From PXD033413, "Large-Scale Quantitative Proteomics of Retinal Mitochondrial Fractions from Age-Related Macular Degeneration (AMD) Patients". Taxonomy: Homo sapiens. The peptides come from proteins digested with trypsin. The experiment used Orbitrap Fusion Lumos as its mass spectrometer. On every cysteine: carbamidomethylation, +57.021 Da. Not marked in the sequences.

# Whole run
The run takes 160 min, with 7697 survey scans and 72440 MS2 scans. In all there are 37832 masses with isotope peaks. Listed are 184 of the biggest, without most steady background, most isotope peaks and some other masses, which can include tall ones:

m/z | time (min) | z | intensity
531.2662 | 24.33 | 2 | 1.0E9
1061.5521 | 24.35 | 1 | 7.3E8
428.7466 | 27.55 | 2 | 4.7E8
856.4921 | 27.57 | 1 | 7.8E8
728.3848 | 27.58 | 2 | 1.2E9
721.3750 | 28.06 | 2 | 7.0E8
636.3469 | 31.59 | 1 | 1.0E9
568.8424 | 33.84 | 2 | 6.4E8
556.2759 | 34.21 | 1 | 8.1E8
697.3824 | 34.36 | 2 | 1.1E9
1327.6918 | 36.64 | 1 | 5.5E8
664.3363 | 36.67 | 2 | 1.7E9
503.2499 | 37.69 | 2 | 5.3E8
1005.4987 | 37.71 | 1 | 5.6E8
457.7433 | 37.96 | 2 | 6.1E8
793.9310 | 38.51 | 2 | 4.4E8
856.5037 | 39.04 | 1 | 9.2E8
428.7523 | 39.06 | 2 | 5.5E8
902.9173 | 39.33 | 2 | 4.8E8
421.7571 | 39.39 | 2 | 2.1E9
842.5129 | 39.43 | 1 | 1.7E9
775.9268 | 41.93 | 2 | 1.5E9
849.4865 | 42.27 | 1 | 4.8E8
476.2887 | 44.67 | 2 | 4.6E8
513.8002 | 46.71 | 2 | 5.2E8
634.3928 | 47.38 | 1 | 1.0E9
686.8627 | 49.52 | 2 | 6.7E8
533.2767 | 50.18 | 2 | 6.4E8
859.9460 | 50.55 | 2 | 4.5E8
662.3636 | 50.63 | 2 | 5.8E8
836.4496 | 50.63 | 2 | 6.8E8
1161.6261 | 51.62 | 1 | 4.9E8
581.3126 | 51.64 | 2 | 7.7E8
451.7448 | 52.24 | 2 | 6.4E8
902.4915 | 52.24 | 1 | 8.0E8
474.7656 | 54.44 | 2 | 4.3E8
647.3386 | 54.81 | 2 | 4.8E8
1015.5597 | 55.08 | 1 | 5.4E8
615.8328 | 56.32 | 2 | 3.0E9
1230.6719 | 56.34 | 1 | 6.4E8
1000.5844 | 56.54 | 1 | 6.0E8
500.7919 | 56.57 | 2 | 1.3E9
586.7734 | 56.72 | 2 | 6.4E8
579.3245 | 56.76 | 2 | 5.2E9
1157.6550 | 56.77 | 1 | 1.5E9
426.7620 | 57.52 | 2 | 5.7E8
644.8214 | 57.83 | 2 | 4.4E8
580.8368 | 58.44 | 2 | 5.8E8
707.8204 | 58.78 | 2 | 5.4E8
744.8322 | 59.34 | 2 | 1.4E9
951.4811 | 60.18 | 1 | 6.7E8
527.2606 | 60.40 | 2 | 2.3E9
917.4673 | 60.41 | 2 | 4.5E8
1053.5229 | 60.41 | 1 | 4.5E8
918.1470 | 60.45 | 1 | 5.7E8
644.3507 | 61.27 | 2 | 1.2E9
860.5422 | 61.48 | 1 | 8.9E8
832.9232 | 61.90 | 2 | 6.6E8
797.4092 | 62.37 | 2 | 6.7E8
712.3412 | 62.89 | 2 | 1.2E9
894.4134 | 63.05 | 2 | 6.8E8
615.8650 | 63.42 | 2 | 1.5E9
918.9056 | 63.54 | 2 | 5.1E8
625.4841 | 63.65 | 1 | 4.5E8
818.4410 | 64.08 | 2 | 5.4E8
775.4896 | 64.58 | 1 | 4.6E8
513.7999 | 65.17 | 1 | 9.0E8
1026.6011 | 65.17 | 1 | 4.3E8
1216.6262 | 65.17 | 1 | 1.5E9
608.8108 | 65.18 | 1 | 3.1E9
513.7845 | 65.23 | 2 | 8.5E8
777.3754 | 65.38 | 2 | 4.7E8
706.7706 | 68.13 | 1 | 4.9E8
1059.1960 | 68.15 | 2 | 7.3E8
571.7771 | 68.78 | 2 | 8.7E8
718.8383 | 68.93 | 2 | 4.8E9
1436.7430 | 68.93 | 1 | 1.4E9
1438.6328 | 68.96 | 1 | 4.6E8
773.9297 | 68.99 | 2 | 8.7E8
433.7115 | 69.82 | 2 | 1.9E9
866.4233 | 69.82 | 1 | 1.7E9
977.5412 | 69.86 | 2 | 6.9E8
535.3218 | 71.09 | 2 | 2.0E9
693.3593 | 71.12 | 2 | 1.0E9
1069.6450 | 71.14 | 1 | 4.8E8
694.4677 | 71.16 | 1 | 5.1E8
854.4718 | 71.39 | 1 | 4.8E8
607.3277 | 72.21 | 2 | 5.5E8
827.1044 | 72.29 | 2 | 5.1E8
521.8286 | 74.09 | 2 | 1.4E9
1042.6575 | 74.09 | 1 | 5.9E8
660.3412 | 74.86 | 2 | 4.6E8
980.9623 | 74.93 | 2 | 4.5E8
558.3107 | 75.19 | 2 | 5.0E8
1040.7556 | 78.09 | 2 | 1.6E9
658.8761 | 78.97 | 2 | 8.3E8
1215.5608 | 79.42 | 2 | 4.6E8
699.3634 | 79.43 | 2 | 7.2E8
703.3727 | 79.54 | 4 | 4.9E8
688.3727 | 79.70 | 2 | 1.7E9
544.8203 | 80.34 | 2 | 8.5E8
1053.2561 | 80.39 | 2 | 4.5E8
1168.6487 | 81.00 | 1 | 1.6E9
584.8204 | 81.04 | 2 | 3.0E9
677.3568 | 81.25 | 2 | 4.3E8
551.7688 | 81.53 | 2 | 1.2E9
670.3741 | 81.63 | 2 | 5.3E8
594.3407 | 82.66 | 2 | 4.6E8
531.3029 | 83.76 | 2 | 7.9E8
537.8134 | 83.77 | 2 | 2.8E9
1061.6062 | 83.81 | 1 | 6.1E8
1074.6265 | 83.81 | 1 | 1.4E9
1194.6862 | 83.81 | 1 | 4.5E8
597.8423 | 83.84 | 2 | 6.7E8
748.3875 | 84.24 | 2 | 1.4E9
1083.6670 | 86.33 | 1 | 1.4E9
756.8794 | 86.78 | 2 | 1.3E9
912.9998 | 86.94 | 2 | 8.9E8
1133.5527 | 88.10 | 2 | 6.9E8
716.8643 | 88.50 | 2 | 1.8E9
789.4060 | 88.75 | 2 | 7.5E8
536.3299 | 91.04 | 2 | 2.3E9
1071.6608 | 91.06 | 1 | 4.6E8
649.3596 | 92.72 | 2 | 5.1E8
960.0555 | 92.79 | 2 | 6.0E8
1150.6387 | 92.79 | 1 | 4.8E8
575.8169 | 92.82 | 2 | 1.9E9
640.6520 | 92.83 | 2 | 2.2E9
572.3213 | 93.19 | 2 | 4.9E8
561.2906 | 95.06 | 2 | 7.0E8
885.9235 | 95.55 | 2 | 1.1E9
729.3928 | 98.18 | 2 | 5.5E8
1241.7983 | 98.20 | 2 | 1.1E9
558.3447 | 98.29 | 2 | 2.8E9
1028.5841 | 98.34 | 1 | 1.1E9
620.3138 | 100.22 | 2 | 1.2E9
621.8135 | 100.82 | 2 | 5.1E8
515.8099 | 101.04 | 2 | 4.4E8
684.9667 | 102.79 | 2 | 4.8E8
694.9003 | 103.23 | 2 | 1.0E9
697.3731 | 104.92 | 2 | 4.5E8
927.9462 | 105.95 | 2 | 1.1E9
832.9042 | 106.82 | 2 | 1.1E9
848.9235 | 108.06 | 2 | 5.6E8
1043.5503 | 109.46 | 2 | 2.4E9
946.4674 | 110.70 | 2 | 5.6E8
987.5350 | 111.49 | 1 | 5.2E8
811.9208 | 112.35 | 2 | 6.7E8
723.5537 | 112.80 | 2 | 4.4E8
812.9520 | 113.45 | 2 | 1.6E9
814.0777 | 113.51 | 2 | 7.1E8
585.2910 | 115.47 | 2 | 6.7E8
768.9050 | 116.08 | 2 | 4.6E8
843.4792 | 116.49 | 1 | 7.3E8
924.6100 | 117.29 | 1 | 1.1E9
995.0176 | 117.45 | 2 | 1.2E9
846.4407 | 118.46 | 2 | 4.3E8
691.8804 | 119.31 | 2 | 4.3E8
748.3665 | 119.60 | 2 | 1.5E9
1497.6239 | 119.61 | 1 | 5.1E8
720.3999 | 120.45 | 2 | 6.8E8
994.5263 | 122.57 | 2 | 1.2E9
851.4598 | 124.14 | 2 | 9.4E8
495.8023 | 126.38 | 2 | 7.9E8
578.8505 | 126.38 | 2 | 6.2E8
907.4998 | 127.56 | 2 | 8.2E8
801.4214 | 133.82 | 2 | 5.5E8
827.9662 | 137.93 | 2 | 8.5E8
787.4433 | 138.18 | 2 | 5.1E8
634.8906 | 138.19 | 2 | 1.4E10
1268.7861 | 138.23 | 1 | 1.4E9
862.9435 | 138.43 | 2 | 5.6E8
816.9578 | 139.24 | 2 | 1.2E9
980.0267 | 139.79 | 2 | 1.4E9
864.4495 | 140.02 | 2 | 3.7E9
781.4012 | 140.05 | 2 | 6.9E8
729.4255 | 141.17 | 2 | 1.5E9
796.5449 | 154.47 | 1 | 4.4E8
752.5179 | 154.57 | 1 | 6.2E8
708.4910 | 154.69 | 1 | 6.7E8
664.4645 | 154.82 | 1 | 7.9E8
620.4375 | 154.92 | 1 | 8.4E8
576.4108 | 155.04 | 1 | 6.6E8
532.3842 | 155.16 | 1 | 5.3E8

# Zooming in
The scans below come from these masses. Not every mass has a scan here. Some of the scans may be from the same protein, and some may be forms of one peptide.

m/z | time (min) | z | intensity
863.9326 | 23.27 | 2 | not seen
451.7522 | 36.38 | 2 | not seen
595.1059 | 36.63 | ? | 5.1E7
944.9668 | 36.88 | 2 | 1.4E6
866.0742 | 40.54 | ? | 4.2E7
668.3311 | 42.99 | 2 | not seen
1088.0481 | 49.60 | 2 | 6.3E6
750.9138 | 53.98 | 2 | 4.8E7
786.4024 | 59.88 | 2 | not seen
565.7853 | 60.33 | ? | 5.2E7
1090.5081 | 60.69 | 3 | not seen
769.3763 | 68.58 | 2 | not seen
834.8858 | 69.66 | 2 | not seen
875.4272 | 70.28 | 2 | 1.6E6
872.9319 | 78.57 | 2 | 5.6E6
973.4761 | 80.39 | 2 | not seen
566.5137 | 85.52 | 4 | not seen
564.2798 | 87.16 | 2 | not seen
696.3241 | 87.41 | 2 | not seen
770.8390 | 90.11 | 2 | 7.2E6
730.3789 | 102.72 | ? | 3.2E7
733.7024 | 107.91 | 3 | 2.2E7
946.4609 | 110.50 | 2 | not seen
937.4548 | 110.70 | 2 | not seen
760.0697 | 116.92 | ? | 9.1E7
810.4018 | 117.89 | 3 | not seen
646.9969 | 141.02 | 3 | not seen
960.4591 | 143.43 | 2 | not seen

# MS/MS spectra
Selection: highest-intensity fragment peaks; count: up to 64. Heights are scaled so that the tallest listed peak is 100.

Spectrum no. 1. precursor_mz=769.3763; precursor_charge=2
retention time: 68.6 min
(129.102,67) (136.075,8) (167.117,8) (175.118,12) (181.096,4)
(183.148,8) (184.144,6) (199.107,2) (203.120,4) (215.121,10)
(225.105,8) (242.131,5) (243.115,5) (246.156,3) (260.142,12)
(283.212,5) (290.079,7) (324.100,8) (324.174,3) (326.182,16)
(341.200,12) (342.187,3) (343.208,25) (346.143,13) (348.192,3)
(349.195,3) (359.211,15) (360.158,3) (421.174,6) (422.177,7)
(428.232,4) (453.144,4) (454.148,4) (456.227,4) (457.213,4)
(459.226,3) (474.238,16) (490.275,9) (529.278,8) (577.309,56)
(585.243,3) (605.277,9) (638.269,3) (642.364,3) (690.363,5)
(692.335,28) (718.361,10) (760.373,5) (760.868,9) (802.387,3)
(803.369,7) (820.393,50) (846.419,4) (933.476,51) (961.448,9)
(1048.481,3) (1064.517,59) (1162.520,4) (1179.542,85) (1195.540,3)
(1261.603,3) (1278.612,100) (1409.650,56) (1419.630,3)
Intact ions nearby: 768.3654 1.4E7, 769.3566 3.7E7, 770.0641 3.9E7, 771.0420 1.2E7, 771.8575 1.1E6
Putative IDs:
1. KMVDMLQDSFPAR - almost certain
Peak assignments: 175.118: y1; 242.131: b2-H2O; 243.115: b2-NH3; 246.156: y2; 260.142: b2; 326.182: y3-NH3; 341.200: b3-H2O; 342.187: b3-NH3; 343.208: y3; 346.143: MVD internal; 359.211: b3; 360.158: DML internal; 456.227: b4-H2O; 457.213: b4-NH3; 459.226: VDML internal; 474.238: b4; 490.275: y4; 577.309: y5; 605.277: b5; 690.363: a6; 692.335: y6; 718.361: b6; 760.373: p-H2O^2; 760.868: p-NH3^2; 802.387: y7-H2O; 803.369: y7-NH3; 820.393: y7; 846.419: b7; 933.476: y8; 961.448: b8; 1048.481: b9; 1064.517: y9; 1162.520: y10-NH3; 1179.542: y10; 1195.540: b10; 1278.612: y11; 1409.650: y12

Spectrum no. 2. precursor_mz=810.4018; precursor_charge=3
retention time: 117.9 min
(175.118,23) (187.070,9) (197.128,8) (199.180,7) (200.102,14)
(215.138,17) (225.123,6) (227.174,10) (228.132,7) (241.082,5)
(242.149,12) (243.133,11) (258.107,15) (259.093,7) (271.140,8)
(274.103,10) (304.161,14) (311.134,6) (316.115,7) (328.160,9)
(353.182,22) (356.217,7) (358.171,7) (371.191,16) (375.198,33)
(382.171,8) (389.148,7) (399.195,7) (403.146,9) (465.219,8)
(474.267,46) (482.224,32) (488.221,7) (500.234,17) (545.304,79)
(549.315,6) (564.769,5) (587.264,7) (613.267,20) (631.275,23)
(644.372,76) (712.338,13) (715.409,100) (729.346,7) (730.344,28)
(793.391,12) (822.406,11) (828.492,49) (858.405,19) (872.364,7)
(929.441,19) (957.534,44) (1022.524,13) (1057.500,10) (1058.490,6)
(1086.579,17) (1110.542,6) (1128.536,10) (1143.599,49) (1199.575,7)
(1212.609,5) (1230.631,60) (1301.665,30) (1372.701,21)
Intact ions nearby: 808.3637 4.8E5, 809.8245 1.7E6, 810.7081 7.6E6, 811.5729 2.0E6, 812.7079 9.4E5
Putative IDs:
1. ELQEMVQAQAASGEELAVAVAER - almost certain
Peak assignments: 175.118: y1; 187.070: GE internal; 200.102: QA internal; 215.138: a2; 225.123: b2-H2O; 228.132: VQ internal; 241.082: EE-H2O internal; 242.149: LQ internal; 243.133: b2; 258.107: QE internal; 259.093: EE internal; 271.140: AQA internal; 274.103: SGE internal; 304.161: y2; 316.115: GEE internal; 328.160: QAQ internal; 353.182: b3-H2O; 358.171: y3-NH3; 371.191: b3; 375.198: y3; 389.148: QEM internal; 399.195: QAQA internal; 403.146: SGEE internal; 474.267: y4; 482.224: b4-H2O; 500.234: b4; 545.304: y5; 613.267: b5-H2O; 631.275: b5; 644.372: y6; 712.338: b6-H2O; 715.409: y7; 730.344: b6; 828.492: y8; 858.405: b7; 929.441: b8; 957.534: y9; 1057.500: b9; 1086.579: y10; 1128.536: b10; 1143.599: y11; 1199.575: b11; 1230.631: y12; 1301.665: y13; 1372.701: y14

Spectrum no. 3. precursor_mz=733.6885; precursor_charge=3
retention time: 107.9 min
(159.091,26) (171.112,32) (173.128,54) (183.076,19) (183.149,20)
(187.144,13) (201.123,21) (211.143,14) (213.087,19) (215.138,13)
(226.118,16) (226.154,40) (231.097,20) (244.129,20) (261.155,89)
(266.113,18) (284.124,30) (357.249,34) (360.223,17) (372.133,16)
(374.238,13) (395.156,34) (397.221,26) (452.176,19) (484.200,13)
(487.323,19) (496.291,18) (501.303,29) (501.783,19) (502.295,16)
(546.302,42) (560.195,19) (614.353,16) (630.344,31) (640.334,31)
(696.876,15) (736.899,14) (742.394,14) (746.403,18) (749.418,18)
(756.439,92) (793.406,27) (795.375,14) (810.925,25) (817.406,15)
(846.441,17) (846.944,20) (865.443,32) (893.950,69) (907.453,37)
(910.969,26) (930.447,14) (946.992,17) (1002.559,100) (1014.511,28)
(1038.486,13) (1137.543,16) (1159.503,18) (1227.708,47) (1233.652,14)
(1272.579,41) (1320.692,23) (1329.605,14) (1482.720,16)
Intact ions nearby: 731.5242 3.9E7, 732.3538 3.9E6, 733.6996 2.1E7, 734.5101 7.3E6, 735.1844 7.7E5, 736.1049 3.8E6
Putative IDs:
1. [Gln->pyro-Glu]-QATEGPCNMPKPGVFDLINK - almost certain
Peak assignments: 183.076: b2; 244.129: y2-NH3; 261.155: y2; 266.113: b3-H2O; 284.124: b3; 372.133: PCN internal; 374.238: y3; 395.156: b4-H2O; 452.176: b5-H2O; 487.323: y4; 501.783: y9^2; 614.353: y11^2; 736.899: y13^2; 749.418: y6; 865.443: y15^2; 893.950: y16^2; 1002.559: y9; 1227.708: y11
Further peaks fit a co-eluting peptide: AVDDLNLHSYSNLPIWVNK [z=3] - 171.112: b2; 360.223: y3; 546.302: y4; 756.439: y6; 1233.652: y10; 1320.692: y11; 1329.605: b12

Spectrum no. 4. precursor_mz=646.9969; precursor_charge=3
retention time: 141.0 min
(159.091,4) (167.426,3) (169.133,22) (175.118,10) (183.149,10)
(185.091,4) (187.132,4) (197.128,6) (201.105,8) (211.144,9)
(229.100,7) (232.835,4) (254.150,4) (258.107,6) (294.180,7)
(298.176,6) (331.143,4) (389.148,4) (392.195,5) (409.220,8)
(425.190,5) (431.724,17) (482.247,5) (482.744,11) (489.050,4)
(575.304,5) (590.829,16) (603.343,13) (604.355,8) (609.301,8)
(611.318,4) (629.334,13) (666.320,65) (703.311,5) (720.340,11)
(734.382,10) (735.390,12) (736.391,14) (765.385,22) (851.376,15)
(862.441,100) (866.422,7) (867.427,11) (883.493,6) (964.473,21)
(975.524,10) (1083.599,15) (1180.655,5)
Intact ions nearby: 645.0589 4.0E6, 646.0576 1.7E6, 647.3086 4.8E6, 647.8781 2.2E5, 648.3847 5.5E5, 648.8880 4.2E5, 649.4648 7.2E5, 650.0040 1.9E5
Putative IDs:
1. LAMQEFMILPVGAESFR - almost certain
Peak assignments: 169.133: PV-CO internal; 175.118: y1; 183.149: LP-CO internal; 197.128: PV internal; 211.144: LP internal; 254.150: PVG internal; 258.107: QE internal; 331.143: AMQ internal; 389.148: MQE internal; 392.195: y3-NH3; 409.220: y3; 431.724: y8^2; 609.301: y5; 666.320: y6; 703.311: b6-NH3; 720.340: b6; 765.385: y7; 851.376: b7; 862.441: y8; 964.473: b8; 975.524: y9

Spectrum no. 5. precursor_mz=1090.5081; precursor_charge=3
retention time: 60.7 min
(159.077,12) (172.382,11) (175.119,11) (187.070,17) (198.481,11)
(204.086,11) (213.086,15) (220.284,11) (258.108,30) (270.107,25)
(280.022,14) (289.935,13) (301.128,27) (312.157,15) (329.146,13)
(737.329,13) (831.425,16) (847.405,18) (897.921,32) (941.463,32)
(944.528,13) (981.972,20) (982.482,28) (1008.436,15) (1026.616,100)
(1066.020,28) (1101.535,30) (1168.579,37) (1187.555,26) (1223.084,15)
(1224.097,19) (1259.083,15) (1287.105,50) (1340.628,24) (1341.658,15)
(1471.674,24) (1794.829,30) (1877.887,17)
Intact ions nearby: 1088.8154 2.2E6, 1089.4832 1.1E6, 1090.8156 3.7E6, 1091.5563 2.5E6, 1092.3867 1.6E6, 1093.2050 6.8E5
Putative IDs:
1. DAAAGPDVGAAGDAPAPAPNKDGDAGVGSGHWELR - highly likely
Peak assignments: 159.077: a2; 175.119: y1; 187.070: b2; 213.086: PD internal; 258.108: b3; 270.107: GPD internal; 312.157: PDV internal; 329.146: b4; 897.921: y17^2; 941.463: y8; 981.972: y19^2; 982.482: y19^2 M+1; 1066.020: y21^2; 1101.535: y22^2; 1168.579: y11; 1187.555: y24^2; 1223.084: y25^2; 1287.105: y27^2; 1340.628: y13; 1794.829: y17

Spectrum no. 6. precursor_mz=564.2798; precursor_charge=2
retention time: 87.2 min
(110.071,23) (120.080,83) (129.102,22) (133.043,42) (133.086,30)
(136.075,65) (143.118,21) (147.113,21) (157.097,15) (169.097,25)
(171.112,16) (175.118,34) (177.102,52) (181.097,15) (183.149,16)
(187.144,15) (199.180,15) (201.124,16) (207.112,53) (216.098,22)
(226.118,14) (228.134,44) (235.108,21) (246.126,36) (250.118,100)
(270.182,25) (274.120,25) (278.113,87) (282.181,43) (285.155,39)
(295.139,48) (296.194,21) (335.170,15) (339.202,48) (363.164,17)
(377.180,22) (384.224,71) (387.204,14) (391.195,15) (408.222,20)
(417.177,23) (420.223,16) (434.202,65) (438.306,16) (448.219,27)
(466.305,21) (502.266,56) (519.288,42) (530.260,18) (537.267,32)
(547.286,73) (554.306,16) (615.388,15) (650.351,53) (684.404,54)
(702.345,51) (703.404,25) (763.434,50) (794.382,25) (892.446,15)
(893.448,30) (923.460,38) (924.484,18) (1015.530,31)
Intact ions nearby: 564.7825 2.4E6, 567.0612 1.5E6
Putative IDs:
1. GFCIIENFK - highly likely
Peak assignments: 120.080: imm F; 129.102: y1-H2O; 133.043: imm C(cam); 147.113: y1; 177.102: a2; 391.195: y3-NH3; 408.222: y3; 537.267: y4; 650.351: y5; 763.434: y6; 923.460: y7

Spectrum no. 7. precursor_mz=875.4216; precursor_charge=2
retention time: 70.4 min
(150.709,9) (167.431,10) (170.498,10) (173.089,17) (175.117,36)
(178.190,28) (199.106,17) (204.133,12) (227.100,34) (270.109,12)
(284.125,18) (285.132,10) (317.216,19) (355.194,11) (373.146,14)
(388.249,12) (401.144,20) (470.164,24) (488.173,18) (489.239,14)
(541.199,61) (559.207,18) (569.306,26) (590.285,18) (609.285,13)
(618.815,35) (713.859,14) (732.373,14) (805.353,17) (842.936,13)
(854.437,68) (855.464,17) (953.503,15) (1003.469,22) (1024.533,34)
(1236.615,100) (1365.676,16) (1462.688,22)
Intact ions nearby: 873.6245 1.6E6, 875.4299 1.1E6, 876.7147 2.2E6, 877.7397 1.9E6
Putative IDs:
1. GTEPEPDAVGLDSGHIR - highly likely
Peak assignments: 175.117: y1; 270.109: b3-H2O; 569.306: y5; 618.815: y12^2; 854.437: y8; 953.503: y9; 1024.533: y10; 1236.615: y12; 1365.676: y13; 1462.688: y14

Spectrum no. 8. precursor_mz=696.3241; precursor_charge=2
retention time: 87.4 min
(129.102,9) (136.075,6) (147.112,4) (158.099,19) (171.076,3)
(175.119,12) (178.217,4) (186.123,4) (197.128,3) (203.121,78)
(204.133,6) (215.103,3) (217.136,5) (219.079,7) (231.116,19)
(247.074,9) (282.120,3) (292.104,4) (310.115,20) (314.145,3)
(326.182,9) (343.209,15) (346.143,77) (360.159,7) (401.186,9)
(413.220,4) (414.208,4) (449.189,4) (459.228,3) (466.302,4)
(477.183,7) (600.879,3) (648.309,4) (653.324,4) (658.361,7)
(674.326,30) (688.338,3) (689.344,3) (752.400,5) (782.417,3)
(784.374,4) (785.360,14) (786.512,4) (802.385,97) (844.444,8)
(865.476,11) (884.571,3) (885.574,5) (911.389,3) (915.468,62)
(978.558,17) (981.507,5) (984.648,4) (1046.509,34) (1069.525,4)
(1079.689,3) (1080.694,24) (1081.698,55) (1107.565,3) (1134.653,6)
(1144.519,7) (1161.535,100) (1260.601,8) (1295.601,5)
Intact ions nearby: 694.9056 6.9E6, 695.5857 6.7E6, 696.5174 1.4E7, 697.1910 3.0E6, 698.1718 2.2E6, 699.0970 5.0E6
Putative IDs:
1. MVDMLQD[Dehydrated]SFPAR - more likely than not
2. MVDMLQDS[Dehydrated]FPAR - less likely
Peak assignments (top candidate): 175.119: y1; 203.121: a2; 215.103: VD internal; 219.079: DM-CO internal; 231.116: b2; 247.074: DM internal; 326.182: y3-NH3; 343.209: y3; 346.143: b3; 360.159: DML internal; 449.189: a4; 459.228: VDML internal; 477.183: b4; 674.326: y6; 784.374: y7-H2O; 785.360: y7-NH3; 802.385: y7; 915.468: y8; 1046.509: y9; 1144.519: y10-NH3; 1161.535: y10; 1260.601: y11

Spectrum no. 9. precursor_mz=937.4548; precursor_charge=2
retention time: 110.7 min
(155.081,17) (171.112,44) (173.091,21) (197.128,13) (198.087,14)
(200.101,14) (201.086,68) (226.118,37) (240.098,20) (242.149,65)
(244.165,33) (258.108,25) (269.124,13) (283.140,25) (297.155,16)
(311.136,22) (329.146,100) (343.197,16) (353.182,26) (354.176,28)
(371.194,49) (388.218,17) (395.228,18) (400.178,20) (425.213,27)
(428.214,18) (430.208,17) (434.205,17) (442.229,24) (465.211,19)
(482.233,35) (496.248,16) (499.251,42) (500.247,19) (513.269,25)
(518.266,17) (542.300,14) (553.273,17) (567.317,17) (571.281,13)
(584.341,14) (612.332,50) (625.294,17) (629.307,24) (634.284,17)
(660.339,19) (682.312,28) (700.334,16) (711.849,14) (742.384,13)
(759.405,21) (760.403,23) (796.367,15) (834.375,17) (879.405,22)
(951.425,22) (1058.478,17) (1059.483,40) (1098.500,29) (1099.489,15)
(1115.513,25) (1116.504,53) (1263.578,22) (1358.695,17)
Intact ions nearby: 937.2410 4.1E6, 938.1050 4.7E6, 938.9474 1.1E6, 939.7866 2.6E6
Putative IDs:
1. AVAEQLFGPQAQAENT[Dehydrated]AF - more likely than not
2. AVAEQLFGPQAQAE[Dehydrated]NTAF - less likely
Peak assignments (top candidate): 171.112: b2; 242.149: b3; 269.124: NT[Dehydrated]A internal; 283.140: GPQ internal; 297.155: PQA internal; 311.136: AEQ-H2O internal; 329.146: AEQ internal; 343.197: a4; 353.182: b4-H2O; 354.176: GPQA internal; 371.194: b4; 425.213: PQAQ internal; 428.214: VAEQ internal; 430.208: FGPQ internal; 434.205: y4; 442.229: AEQL internal; 482.233: b5-NH3; 496.248: PQAQA internal; 499.251: b5; 584.341: a6; 612.332: b6; 625.294: PQAQAE internal; 634.284: y6; 742.384: b7-NH3; 759.405: b7; 1058.478: y10; 1098.500: y11-NH3; 1115.513: y11

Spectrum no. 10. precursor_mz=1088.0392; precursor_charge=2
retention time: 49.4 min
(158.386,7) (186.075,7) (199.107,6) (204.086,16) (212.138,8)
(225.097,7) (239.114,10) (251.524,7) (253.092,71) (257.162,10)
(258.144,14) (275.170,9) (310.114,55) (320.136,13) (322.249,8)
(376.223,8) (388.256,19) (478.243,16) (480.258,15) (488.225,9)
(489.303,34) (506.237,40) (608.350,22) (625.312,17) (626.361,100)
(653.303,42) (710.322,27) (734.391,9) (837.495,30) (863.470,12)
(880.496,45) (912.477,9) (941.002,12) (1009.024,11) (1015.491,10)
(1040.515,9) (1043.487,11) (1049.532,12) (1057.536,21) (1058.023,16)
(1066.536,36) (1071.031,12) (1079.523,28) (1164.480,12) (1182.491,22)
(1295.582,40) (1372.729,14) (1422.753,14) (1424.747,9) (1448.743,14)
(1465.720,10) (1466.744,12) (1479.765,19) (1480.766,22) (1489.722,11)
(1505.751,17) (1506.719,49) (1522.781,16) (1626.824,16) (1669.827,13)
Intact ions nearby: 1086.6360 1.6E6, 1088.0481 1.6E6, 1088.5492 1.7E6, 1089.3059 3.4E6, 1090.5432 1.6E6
Putative IDs:
1. DHGPVFGPCSQLPR[Deamidated]HTLQK - highly likely
Peak assignments: 225.097: a2; 239.114: HT internal; 253.092: b2; 257.162: y2-H2O; 258.144: y2-NH3; 275.170: y2; 310.114: b3; 388.256: y3; 478.243: a5; 480.258: HTLQ internal; 488.225: b5-H2O; 489.303: y4; 506.237: b5; 608.350: y5-H2O; 625.312: a6; 626.361: y5; 653.303: b6; 710.322: b7; 734.391: PR[Deamidated]HTLQ internal; 863.470: y7-NH3; 880.496: y7; 1079.523: p-NH3^2; 1164.480: b11-H2O; 1182.491: b11; 1295.582: b12; 1448.743: y12-NH3; 1505.751: y13-NH3; 1522.781: y13; 1669.827: y14

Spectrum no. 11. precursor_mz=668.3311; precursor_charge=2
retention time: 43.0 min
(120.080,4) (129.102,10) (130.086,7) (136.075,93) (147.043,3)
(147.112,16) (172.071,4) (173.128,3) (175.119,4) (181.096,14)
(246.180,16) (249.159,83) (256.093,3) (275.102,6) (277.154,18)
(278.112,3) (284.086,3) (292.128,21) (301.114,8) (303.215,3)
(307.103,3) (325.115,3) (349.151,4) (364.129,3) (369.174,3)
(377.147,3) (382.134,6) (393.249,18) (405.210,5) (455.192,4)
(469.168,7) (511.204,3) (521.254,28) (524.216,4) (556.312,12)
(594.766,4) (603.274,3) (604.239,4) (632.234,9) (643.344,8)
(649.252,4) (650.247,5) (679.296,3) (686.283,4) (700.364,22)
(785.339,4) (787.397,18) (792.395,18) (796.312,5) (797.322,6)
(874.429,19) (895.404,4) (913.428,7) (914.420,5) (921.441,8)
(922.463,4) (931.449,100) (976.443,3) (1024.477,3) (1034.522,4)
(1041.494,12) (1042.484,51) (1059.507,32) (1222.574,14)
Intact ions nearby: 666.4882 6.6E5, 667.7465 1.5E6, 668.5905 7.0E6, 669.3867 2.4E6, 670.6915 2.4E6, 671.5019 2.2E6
Putative IDs:
1. IYQGSSGSYFVK - almost certain
Peak assignments: 120.080: imm F; 129.102: y1-H2O; 130.086: y1-NH3; 136.075: imm Y; 147.112: y1; 246.180: y2; 249.159: a2; 277.154: b2; 292.128: YQ internal; 349.151: YQG internal; 393.249: y3; 405.210: b3; 455.192: GSYF internal; 521.254: y10-H2O^2; 556.312: y4; 603.274: y11-NH3^2; 643.344: y5; 700.364: y6; 787.397: y7; 874.429: y8; 914.420: y9-NH3; 931.449: y9; 1041.494: y10-H2O; 1042.484: y10-NH3; 1059.507: y10; 1222.574: y11

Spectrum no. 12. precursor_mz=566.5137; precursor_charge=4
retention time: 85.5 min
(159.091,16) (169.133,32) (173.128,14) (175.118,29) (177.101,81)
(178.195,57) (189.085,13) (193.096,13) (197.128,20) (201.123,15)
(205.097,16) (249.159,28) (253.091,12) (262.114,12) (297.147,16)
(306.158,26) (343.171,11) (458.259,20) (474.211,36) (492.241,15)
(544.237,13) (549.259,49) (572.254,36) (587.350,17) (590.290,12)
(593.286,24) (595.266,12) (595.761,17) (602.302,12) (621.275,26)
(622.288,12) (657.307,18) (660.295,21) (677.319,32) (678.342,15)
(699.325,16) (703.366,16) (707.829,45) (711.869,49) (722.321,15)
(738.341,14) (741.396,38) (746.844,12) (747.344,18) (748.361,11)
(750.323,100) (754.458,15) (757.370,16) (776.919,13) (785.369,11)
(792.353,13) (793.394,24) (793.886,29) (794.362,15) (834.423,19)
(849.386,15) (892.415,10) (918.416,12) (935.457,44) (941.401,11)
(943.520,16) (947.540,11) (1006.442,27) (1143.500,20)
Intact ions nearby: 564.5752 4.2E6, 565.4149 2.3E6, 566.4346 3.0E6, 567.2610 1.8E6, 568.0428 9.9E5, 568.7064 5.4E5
Putative IDs:
1. GREMFEVTGLHDVDQGWMR - almost certain
Peak assignments: 159.091: imm W; 173.128: VT-CO internal; 175.118: y1; 201.123: VT internal; 253.091: HD internal; 306.158: y2; 343.171: b3; 474.211: b4; 492.241: y3; 549.259: y4; 572.254: y9^2; 593.286: a5; 621.275: b5; 657.307: y11^2; 660.295: y5-NH3; 677.319: y5; 699.325: y12-NH3^2; 707.829: y12^2; 748.361: y13-H2O^2; 750.323: b6; 757.370: y13^2; 792.353: y6; 849.386: b7; 1006.442: y8; 1143.500: y9

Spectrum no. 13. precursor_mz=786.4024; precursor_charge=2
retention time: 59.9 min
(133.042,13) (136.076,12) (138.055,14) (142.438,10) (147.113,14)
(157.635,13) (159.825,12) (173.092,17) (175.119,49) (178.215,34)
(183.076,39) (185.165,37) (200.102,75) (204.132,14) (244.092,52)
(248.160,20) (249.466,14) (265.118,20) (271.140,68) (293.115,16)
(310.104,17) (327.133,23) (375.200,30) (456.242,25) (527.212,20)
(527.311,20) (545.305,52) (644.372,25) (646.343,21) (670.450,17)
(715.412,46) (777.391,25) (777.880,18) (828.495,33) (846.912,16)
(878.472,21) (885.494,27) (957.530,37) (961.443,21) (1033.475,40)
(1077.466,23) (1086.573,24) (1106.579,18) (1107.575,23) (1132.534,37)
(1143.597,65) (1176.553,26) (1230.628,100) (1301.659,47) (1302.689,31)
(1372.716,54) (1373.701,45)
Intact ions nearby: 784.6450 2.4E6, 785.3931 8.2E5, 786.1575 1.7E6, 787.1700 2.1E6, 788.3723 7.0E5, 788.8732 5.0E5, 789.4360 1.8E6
Relative to scan 2, this peptide measures about 857.39 Da lighter. Shared peaks include scan 2's y7, y8, y9, y10, y11, y12, y13 and y14. Shifted by that mass: that scan's b9 to 200.102 (b2 here), b10 to 271.140 (b3 here).
Putative IDs:
1. AQAASGEELAVAVAER - almost certain
Peak assignments: 175.119: y1; 183.076: b2-NH3; 200.102: b2; 271.140: b3; 375.200: y3; 545.305: y5; 644.372: y6; 715.412: y7; 777.391: p-H2O^2; 777.880: p-NH3^2; 828.495: y8; 957.530: y9; 1086.573: y10; 1143.597: y11; 1230.628: y12; 1301.659: y13; 1372.716: y14

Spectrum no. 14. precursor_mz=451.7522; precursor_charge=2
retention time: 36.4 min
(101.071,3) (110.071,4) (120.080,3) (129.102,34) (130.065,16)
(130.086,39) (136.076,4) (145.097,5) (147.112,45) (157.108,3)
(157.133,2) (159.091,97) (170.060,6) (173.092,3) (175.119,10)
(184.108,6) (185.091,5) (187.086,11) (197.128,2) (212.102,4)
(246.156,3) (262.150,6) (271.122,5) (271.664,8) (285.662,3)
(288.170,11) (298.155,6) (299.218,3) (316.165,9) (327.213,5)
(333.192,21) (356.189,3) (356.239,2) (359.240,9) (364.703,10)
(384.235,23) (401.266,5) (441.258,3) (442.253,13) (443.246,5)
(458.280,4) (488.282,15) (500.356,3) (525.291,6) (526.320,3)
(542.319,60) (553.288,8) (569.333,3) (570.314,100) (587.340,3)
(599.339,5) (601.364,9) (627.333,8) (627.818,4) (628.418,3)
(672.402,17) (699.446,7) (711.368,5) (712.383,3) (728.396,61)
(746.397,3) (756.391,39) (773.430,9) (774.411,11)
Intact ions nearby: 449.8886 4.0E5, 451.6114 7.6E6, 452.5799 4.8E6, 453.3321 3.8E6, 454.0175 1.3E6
Putative IDs:
1. RAVGWWK - almost certain
Peak assignments: 129.102: y1-H2O; 130.086: y1-NH3; 147.112: y1; 159.091: imm W; 184.108: b4-NH3^2; 285.662: b5^2; 299.218: a3; 316.165: y2-NH3; 327.213: b3; 333.192: y2; 356.239: a4; 384.235: b4; 542.319: a5; 553.288: b5-NH3; 570.314: b5; 728.396: a6; 746.397: y6; 756.391: b6

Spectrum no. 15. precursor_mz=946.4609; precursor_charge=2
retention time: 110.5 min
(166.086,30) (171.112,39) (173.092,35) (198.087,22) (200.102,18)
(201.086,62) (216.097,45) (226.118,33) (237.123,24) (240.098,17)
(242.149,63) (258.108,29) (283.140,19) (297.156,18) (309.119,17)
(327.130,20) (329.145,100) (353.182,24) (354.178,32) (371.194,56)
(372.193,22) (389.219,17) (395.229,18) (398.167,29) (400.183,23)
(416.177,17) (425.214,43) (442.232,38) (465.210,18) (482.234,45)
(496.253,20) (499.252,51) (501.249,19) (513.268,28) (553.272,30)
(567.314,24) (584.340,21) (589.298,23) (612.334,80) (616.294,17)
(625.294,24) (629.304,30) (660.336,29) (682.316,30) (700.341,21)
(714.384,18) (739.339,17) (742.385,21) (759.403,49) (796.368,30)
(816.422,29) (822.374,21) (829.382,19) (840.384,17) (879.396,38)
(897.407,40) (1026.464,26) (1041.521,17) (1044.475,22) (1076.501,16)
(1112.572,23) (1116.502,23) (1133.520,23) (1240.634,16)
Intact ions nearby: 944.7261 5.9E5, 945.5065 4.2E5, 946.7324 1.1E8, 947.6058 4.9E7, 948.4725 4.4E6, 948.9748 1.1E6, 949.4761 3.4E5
Putative IDs:
1. AVAEQLFGPQAQAENTAF - almost certain
Peak assignments: 166.086: y1; 171.112: b2; 237.123: y2; 242.149: b3; 283.140: GPQ internal; 297.156: PQA internal; 329.145: AEQ internal; 353.182: b4-H2O; 354.178: GPQA internal; 371.194: b4; 389.219: QLF internal; 400.183: AQAE internal; 416.177: AENT internal; 425.214: PQAQ internal; 442.232: AEQL internal; 496.253: PQAQA internal; 499.252: b5; 584.340: a6; 612.334: b6; 625.294: PQAQAE internal; 759.403: b7; 816.422: b8; 1076.501: y10; 1112.572: b11; 1116.502: y11-NH3; 1133.520: y11; 1240.634: b12

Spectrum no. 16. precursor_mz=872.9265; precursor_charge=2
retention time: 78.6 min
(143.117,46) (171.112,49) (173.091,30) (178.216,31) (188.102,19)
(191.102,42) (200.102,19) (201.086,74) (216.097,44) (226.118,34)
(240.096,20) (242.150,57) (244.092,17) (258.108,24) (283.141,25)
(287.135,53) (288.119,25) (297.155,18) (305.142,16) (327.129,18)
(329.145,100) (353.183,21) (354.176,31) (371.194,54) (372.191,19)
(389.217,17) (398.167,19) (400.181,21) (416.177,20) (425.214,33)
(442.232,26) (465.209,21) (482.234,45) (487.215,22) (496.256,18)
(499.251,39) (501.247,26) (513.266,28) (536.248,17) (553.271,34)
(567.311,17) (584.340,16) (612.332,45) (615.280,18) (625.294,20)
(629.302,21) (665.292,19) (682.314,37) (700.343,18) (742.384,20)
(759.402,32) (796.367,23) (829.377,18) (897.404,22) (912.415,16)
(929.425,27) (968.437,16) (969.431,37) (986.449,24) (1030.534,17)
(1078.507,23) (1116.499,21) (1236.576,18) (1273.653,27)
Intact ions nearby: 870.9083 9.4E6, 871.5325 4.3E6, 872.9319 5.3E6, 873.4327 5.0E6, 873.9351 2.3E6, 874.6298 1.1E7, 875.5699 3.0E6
Relative to scan 15, the neutral mass is about 147.07 Da lighter. The peaks in common include scan 15's b2, b3, b4, b5, b6 and b7. Shifted by that mass: scan 15's y10 to 929.425 (y9 here), y11 to 986.449 (y10 here).
Putative IDs:
1. AVAEQLFGPQAQAENTA - almost certain
Peak assignments: 143.117: a2; 171.112: b2; 173.091: y2-H2O; 188.102: NT-CO internal; 191.102: y2; 200.102: QA internal; 201.086: AE internal; 216.097: NT internal; 226.118: PQ internal; 240.096: EQ-H2O internal; 242.150: b3; 244.092: EN internal; 258.108: EQ internal; 283.141: GPQ internal; 287.135: y3-H2O; 288.119: y3-NH3; 297.155: PQA internal; 305.142: y3; 329.145: AEQ internal; 353.183: b4-H2O; 354.176: GPQA internal; 371.194: b4; 389.217: QLF internal; 400.181: AQAE internal; 416.177: y4-H2O; 425.214: PQAQ internal; 442.232: AEQL internal; 487.215: y5-H2O; 499.251: b5; 584.340: a6; 612.332: b6; 625.294: PQAQAE internal; 759.402: b7; 929.425: y9; 968.437: y10-H2O; 969.431: y10-NH3; 986.449: y10; 1116.499: y11-NH3

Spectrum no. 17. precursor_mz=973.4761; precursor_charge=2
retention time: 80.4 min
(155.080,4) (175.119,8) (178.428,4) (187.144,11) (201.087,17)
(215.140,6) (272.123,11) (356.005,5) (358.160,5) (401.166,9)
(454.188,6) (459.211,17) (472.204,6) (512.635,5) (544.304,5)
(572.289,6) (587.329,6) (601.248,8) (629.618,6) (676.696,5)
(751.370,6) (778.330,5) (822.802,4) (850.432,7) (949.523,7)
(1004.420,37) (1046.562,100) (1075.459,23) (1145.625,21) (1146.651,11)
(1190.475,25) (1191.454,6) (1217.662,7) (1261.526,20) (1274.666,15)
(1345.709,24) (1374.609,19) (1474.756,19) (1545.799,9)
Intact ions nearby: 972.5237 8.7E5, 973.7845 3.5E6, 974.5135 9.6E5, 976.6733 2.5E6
Putative IDs:
1. EAAEAEAEVPVVQYVGER - almost certain
Peak assignments: 175.119: y1; 201.087: b2; 272.123: b3; 401.166: b4; 454.188: b5-H2O; 472.204: b5; 601.248: b6; 751.370: y6; 850.432: y7; 949.523: y8; 1046.562: y9; 1145.625: y10; 1274.666: y11; 1345.709: y12; 1474.756: y13; 1545.799: y14
Further peaks fit a co-eluting peptide: TLEDILADAPESQNNCR [z=2] - 215.140: b2; 459.211: b4; 572.289: b5; 778.330: y6; 1004.420: y8; 1075.459: y9; 1261.526: y11; 1374.609: y12

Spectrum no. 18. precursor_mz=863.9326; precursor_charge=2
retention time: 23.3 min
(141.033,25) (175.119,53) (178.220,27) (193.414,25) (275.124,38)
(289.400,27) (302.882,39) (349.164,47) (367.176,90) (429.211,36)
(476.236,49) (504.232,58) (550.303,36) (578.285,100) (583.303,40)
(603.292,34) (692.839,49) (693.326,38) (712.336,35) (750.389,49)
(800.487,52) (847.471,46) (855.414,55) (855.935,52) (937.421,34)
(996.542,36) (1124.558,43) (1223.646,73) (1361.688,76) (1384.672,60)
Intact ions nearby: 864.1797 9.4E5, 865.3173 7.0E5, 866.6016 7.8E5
Putative IDs:
1. TQHHVEALVEHQNGK - highly likely
Peak assignments: 349.164: b3-H2O; 367.176: b3; 429.211: y4-NH3; 476.236: a4; 504.232: b4; 583.303: y5; 603.292: b5; 712.336: y6; 855.414: p-NH3^2; 1124.558: y10; 1223.646: y11

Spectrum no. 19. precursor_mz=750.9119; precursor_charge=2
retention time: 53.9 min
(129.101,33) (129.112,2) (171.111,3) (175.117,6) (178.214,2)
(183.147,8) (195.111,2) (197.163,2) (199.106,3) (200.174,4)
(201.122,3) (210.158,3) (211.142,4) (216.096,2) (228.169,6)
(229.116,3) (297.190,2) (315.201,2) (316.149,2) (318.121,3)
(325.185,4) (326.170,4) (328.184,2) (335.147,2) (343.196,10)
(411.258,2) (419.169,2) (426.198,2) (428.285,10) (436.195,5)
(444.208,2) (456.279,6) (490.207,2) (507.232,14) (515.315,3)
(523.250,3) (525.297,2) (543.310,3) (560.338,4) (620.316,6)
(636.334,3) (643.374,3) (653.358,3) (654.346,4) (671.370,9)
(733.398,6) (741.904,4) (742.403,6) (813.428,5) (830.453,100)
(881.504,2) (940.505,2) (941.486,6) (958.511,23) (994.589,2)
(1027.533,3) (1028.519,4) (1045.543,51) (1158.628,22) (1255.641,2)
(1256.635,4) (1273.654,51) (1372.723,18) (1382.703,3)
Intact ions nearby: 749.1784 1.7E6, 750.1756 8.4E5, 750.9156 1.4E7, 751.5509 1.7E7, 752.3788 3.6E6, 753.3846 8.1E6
Putative IDs:
1. KVDLSQPLIATCR - almost certain
Peak assignments: 129.112: imm R; 175.117: y1; 200.174: a2; 201.122: LS internal; 210.158: b2-H2O; 211.142: b2-NH3; 216.096: SQ internal; 228.169: b2; 229.116: DL internal; 315.201: a3; 316.149: DLS internal; 318.121: y2-NH3; 325.185: b3-H2O; 326.170: b3-NH3; 328.184: VDL internal; 335.147: y2; 343.196: b3; 419.169: y3-NH3; 428.285: a4; 436.195: y3; 444.208: DLSQ internal; 456.279: b4; 490.207: y4-NH3; 507.232: y4; 515.315: a5; 525.297: b5-H2O; 543.310: b5; 620.316: y5; 643.374: a6; 653.358: b6-H2O; 654.346: b6-NH3; 671.370: b6; 733.398: y6; 741.904: p-H2O^2; 742.403: p-NH3^2; 813.428: y7-NH3; 830.453: y7; 881.504: b8; 940.505: y8-H2O; 941.486: y8-NH3; 958.511: y8; 994.589: b9; 1027.533: y9-H2O; 1028.519: y9-NH3; 1045.543: y9; 1158.628: y10; 1255.641: y11-H2O; 1256.635: y11-NH3; 1273.654: y11; 1372.723: y12

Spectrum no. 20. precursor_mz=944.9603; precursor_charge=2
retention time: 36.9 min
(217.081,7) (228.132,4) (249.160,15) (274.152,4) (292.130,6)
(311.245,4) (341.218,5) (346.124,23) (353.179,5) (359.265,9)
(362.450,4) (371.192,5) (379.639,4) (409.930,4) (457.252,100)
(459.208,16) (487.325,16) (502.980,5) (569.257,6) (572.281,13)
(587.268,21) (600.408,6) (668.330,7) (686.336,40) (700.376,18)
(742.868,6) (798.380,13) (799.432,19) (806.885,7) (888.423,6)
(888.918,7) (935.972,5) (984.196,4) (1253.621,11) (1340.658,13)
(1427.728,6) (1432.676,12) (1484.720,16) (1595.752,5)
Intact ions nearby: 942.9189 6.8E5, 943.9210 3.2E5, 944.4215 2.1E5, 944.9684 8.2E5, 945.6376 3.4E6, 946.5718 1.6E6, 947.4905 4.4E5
Compared with scan 11, the neutral mass is about 553.26 Da heavier. Moved by the same mass: that scan's y1 to 700.376 (y6 here), y2 to 799.432 (y7 here), y6 to 1253.621 (y11 here), y7 to 1340.658 (y12 here), y9 to 1484.720 (y14 here).
Putative IDs:
1. IYQGSSGSYFVKDPQGR - almost certain
Peak assignments: 249.160: a2; 292.130: YQ internal; 457.252: y4; 572.281: y5; 700.376: y6; 742.868: y14^2; 798.380: y15-NH3^2; 799.432: y7; 806.885: y15^2; 888.423: y16^2; 888.918: y16^2 M+1; 935.972: p-H2O^2; 1253.621: y11; 1340.658: y12; 1432.676: b13; 1484.720: y14; 1595.752: y15-NH3

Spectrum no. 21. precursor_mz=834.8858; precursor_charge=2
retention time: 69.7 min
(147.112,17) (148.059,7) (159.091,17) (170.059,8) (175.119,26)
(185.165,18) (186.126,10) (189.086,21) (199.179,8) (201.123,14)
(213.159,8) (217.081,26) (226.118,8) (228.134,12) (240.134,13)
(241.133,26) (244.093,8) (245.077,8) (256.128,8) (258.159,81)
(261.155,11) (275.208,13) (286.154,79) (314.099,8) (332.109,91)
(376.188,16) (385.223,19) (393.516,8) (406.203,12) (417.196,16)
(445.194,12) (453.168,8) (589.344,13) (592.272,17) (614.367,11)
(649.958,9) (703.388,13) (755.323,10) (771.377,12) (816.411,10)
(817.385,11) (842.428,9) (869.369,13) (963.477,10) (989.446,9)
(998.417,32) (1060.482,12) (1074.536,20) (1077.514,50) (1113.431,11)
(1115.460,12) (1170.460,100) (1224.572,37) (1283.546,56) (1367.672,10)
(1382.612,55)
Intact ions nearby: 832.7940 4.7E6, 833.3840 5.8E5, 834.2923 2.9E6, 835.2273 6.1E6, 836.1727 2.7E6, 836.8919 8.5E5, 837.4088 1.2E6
Putative IDs:
1. SEDLFNEMNWQKK - almost certain
Peak assignments: 147.112: y1; 159.091: imm W; 189.086: a2; 217.081: b2; 275.208: y2; 314.099: b3-H2O; 332.109: b3; 376.188: DLF internal; 417.196: a4; 445.194: b4; 589.344: y4; 592.272: b5; 703.388: y5; 963.477: y7; 1060.482: y8-NH3; 1077.514: y8; 1224.572: y9

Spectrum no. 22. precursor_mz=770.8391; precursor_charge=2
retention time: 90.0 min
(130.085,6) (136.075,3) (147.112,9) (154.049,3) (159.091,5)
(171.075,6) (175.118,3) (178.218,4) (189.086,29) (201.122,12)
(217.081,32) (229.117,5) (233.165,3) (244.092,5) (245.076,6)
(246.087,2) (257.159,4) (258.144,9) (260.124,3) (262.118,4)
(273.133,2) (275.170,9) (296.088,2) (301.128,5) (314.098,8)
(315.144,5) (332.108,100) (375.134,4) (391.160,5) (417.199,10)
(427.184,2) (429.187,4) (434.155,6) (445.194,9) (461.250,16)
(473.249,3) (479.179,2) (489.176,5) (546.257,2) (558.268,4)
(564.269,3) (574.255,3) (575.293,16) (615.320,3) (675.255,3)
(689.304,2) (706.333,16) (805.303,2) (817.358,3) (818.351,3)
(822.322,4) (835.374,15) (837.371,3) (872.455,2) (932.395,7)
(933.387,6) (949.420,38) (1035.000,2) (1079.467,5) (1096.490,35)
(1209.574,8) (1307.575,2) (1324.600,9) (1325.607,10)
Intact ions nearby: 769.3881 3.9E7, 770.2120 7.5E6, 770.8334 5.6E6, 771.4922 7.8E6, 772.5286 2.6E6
Compared with scan 21, this peptide measures about 128.09 Da lighter. Shared peaks include scan 21's b2, b3, b4 and y1. Shifted by that mass: that scan's y4 to 461.250 (y3 here), y5 to 575.293 (y4 here), y7 to 835.374 (y6 here), y8 to 949.420 (y7 here), y9 to 1096.490 (y8 here).
Putative IDs:
1. SEDLFNEMNWQK - almost certain
Peak assignments: 130.085: y1-NH3; 147.112: y1; 159.091: imm W; 189.086: a2; 201.122: DL-CO internal; 217.081: b2; 229.117: DL internal; 244.092: NE internal; 245.076: ED internal; 257.159: y2-H2O; 258.144: y2-NH3; 262.118: FN internal; 273.133: NW-CO internal; 275.170: y2; 301.128: NW internal; 314.098: b3-H2O; 315.144: WQ internal; 332.108: b3; 375.134: NEM internal; 391.160: FNE internal; 417.199: a4; 427.184: b4-H2O; 429.187: NWQ internal; 445.194: b4; 461.250: y3; 489.176: NEMN internal; 558.268: y4-NH3; 574.255: b5-H2O; 575.293: y4; 689.304: y5-NH3; 706.333: y5; 817.358: y6-H2O; 818.351: y6-NH3; 835.374: y6; 932.395: y7-NH3; 949.420: y7; 1079.467: y8-NH3; 1096.490: y8; 1209.574: y9; 1307.575: y10-NH3; 1324.600: y10; 1325.607: y10 M+1

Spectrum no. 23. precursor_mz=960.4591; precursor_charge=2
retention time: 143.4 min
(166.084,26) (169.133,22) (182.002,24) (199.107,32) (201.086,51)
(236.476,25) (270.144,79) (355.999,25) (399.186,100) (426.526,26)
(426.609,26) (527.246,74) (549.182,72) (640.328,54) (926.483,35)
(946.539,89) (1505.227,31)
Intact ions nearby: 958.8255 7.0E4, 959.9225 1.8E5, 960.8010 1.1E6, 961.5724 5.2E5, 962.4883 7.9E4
Putative IDs:
1. [Formyl]-AVAEQLFGPQAQAENTAF - about even
Peak assignments: 166.084: y1; 199.107: b2; 201.086: AE internal; 270.144: b3; 399.186: b4; 527.246: b5; 640.328: b6

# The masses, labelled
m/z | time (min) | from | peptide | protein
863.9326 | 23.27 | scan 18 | TQHHVEALVEHQNGK | MRPL18
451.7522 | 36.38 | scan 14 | RAVGWWK | ARL6IP1
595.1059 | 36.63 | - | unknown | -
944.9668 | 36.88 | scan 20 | IYQGSSGSYFVKDPQGR | PI4K2A
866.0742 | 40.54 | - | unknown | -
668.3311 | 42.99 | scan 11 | IYQGSSGSYFVK | PI4K2A
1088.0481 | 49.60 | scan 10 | DHGPVFGPCSQLPR[Deamidated]HTLQK | RLBP1
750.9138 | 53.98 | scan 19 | KVDLSQPLIATCR | TST
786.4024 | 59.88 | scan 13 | AQAASGEELAVAVAER | RLBP1
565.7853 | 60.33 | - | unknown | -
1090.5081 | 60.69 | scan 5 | DAAAGPDVGAAGDAPAPAPNKDGDAGVGSGHWELR | DGAT1
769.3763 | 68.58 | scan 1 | KMVDMLQDSFPAR | RLBP1
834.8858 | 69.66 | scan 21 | SEDLFNEMNWQKK | ITPR1
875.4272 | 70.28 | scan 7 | GTEPEPDAVGLDSGHIR | TST
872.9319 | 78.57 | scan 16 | AVAEQLFGPQAQAENTA | RLBP1
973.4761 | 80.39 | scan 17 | EAAEAEAEVPVVQYVGER | RCC1L
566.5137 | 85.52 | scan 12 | GREMFEVTGLHDVDQGWMR | CHID1
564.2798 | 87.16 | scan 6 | GFCIIENFK | RLBP1
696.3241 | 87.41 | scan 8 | MVDMLQD[Dehydrated]SFPAR (site uncertain) | RLBP1
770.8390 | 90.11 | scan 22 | SEDLFNEMNWQK | ITPR1
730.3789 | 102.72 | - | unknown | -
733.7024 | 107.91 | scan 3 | [Gln->pyro-Glu]-QATEGPCNMPKPGVFDLINK | ECI2
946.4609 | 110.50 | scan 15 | AVAEQLFGPQAQAENTAF | RLBP1
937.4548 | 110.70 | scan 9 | AVAEQLFGPQAQAENT[Dehydrated]AF (site uncertain) | RLBP1
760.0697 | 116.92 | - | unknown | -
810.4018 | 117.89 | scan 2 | ELQEMVQAQAASGEELAVAVAER | RLBP1
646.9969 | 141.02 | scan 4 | LAMQEFMILPVGAESFR | ENO2
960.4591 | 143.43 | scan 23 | [Formyl]-AVAEQLFGPQAQAENTAF (only a guess) | RLBP1, if the peptide is right

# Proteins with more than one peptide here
- Scans 1, 2, 6, 8, 9, 10, 13, 15 and 16: 8 peptides of Retinaldehyde-binding protein 1 (RLBP1, P12271). These scans cover residues 29-47, 65-87, 197-205, 222-234 and 300-317 of its 317 residues. Scan 23 may belong here too.
- Scans 7 and 19: 2 peptides of Thiosulfate sulfurtransferase (TST, Q16762). These scans cover residues 190-206 and 237-249 of its 297 residues.
- Scans 11 and 20: 2 peptides of Phosphatidylinositol 4-kinase type 2-alpha (PI4K2A, Q9BTU6). These scans cover residues 130-146 of its 479 residues.
- Scans 21 and 22: 2 peptides of Inositol 1,4,5-trisphosphate-gated calcium channel ITPR1 (ITPR1, Q14643). These scans cover residues 2255-2267 of its 2758 residues.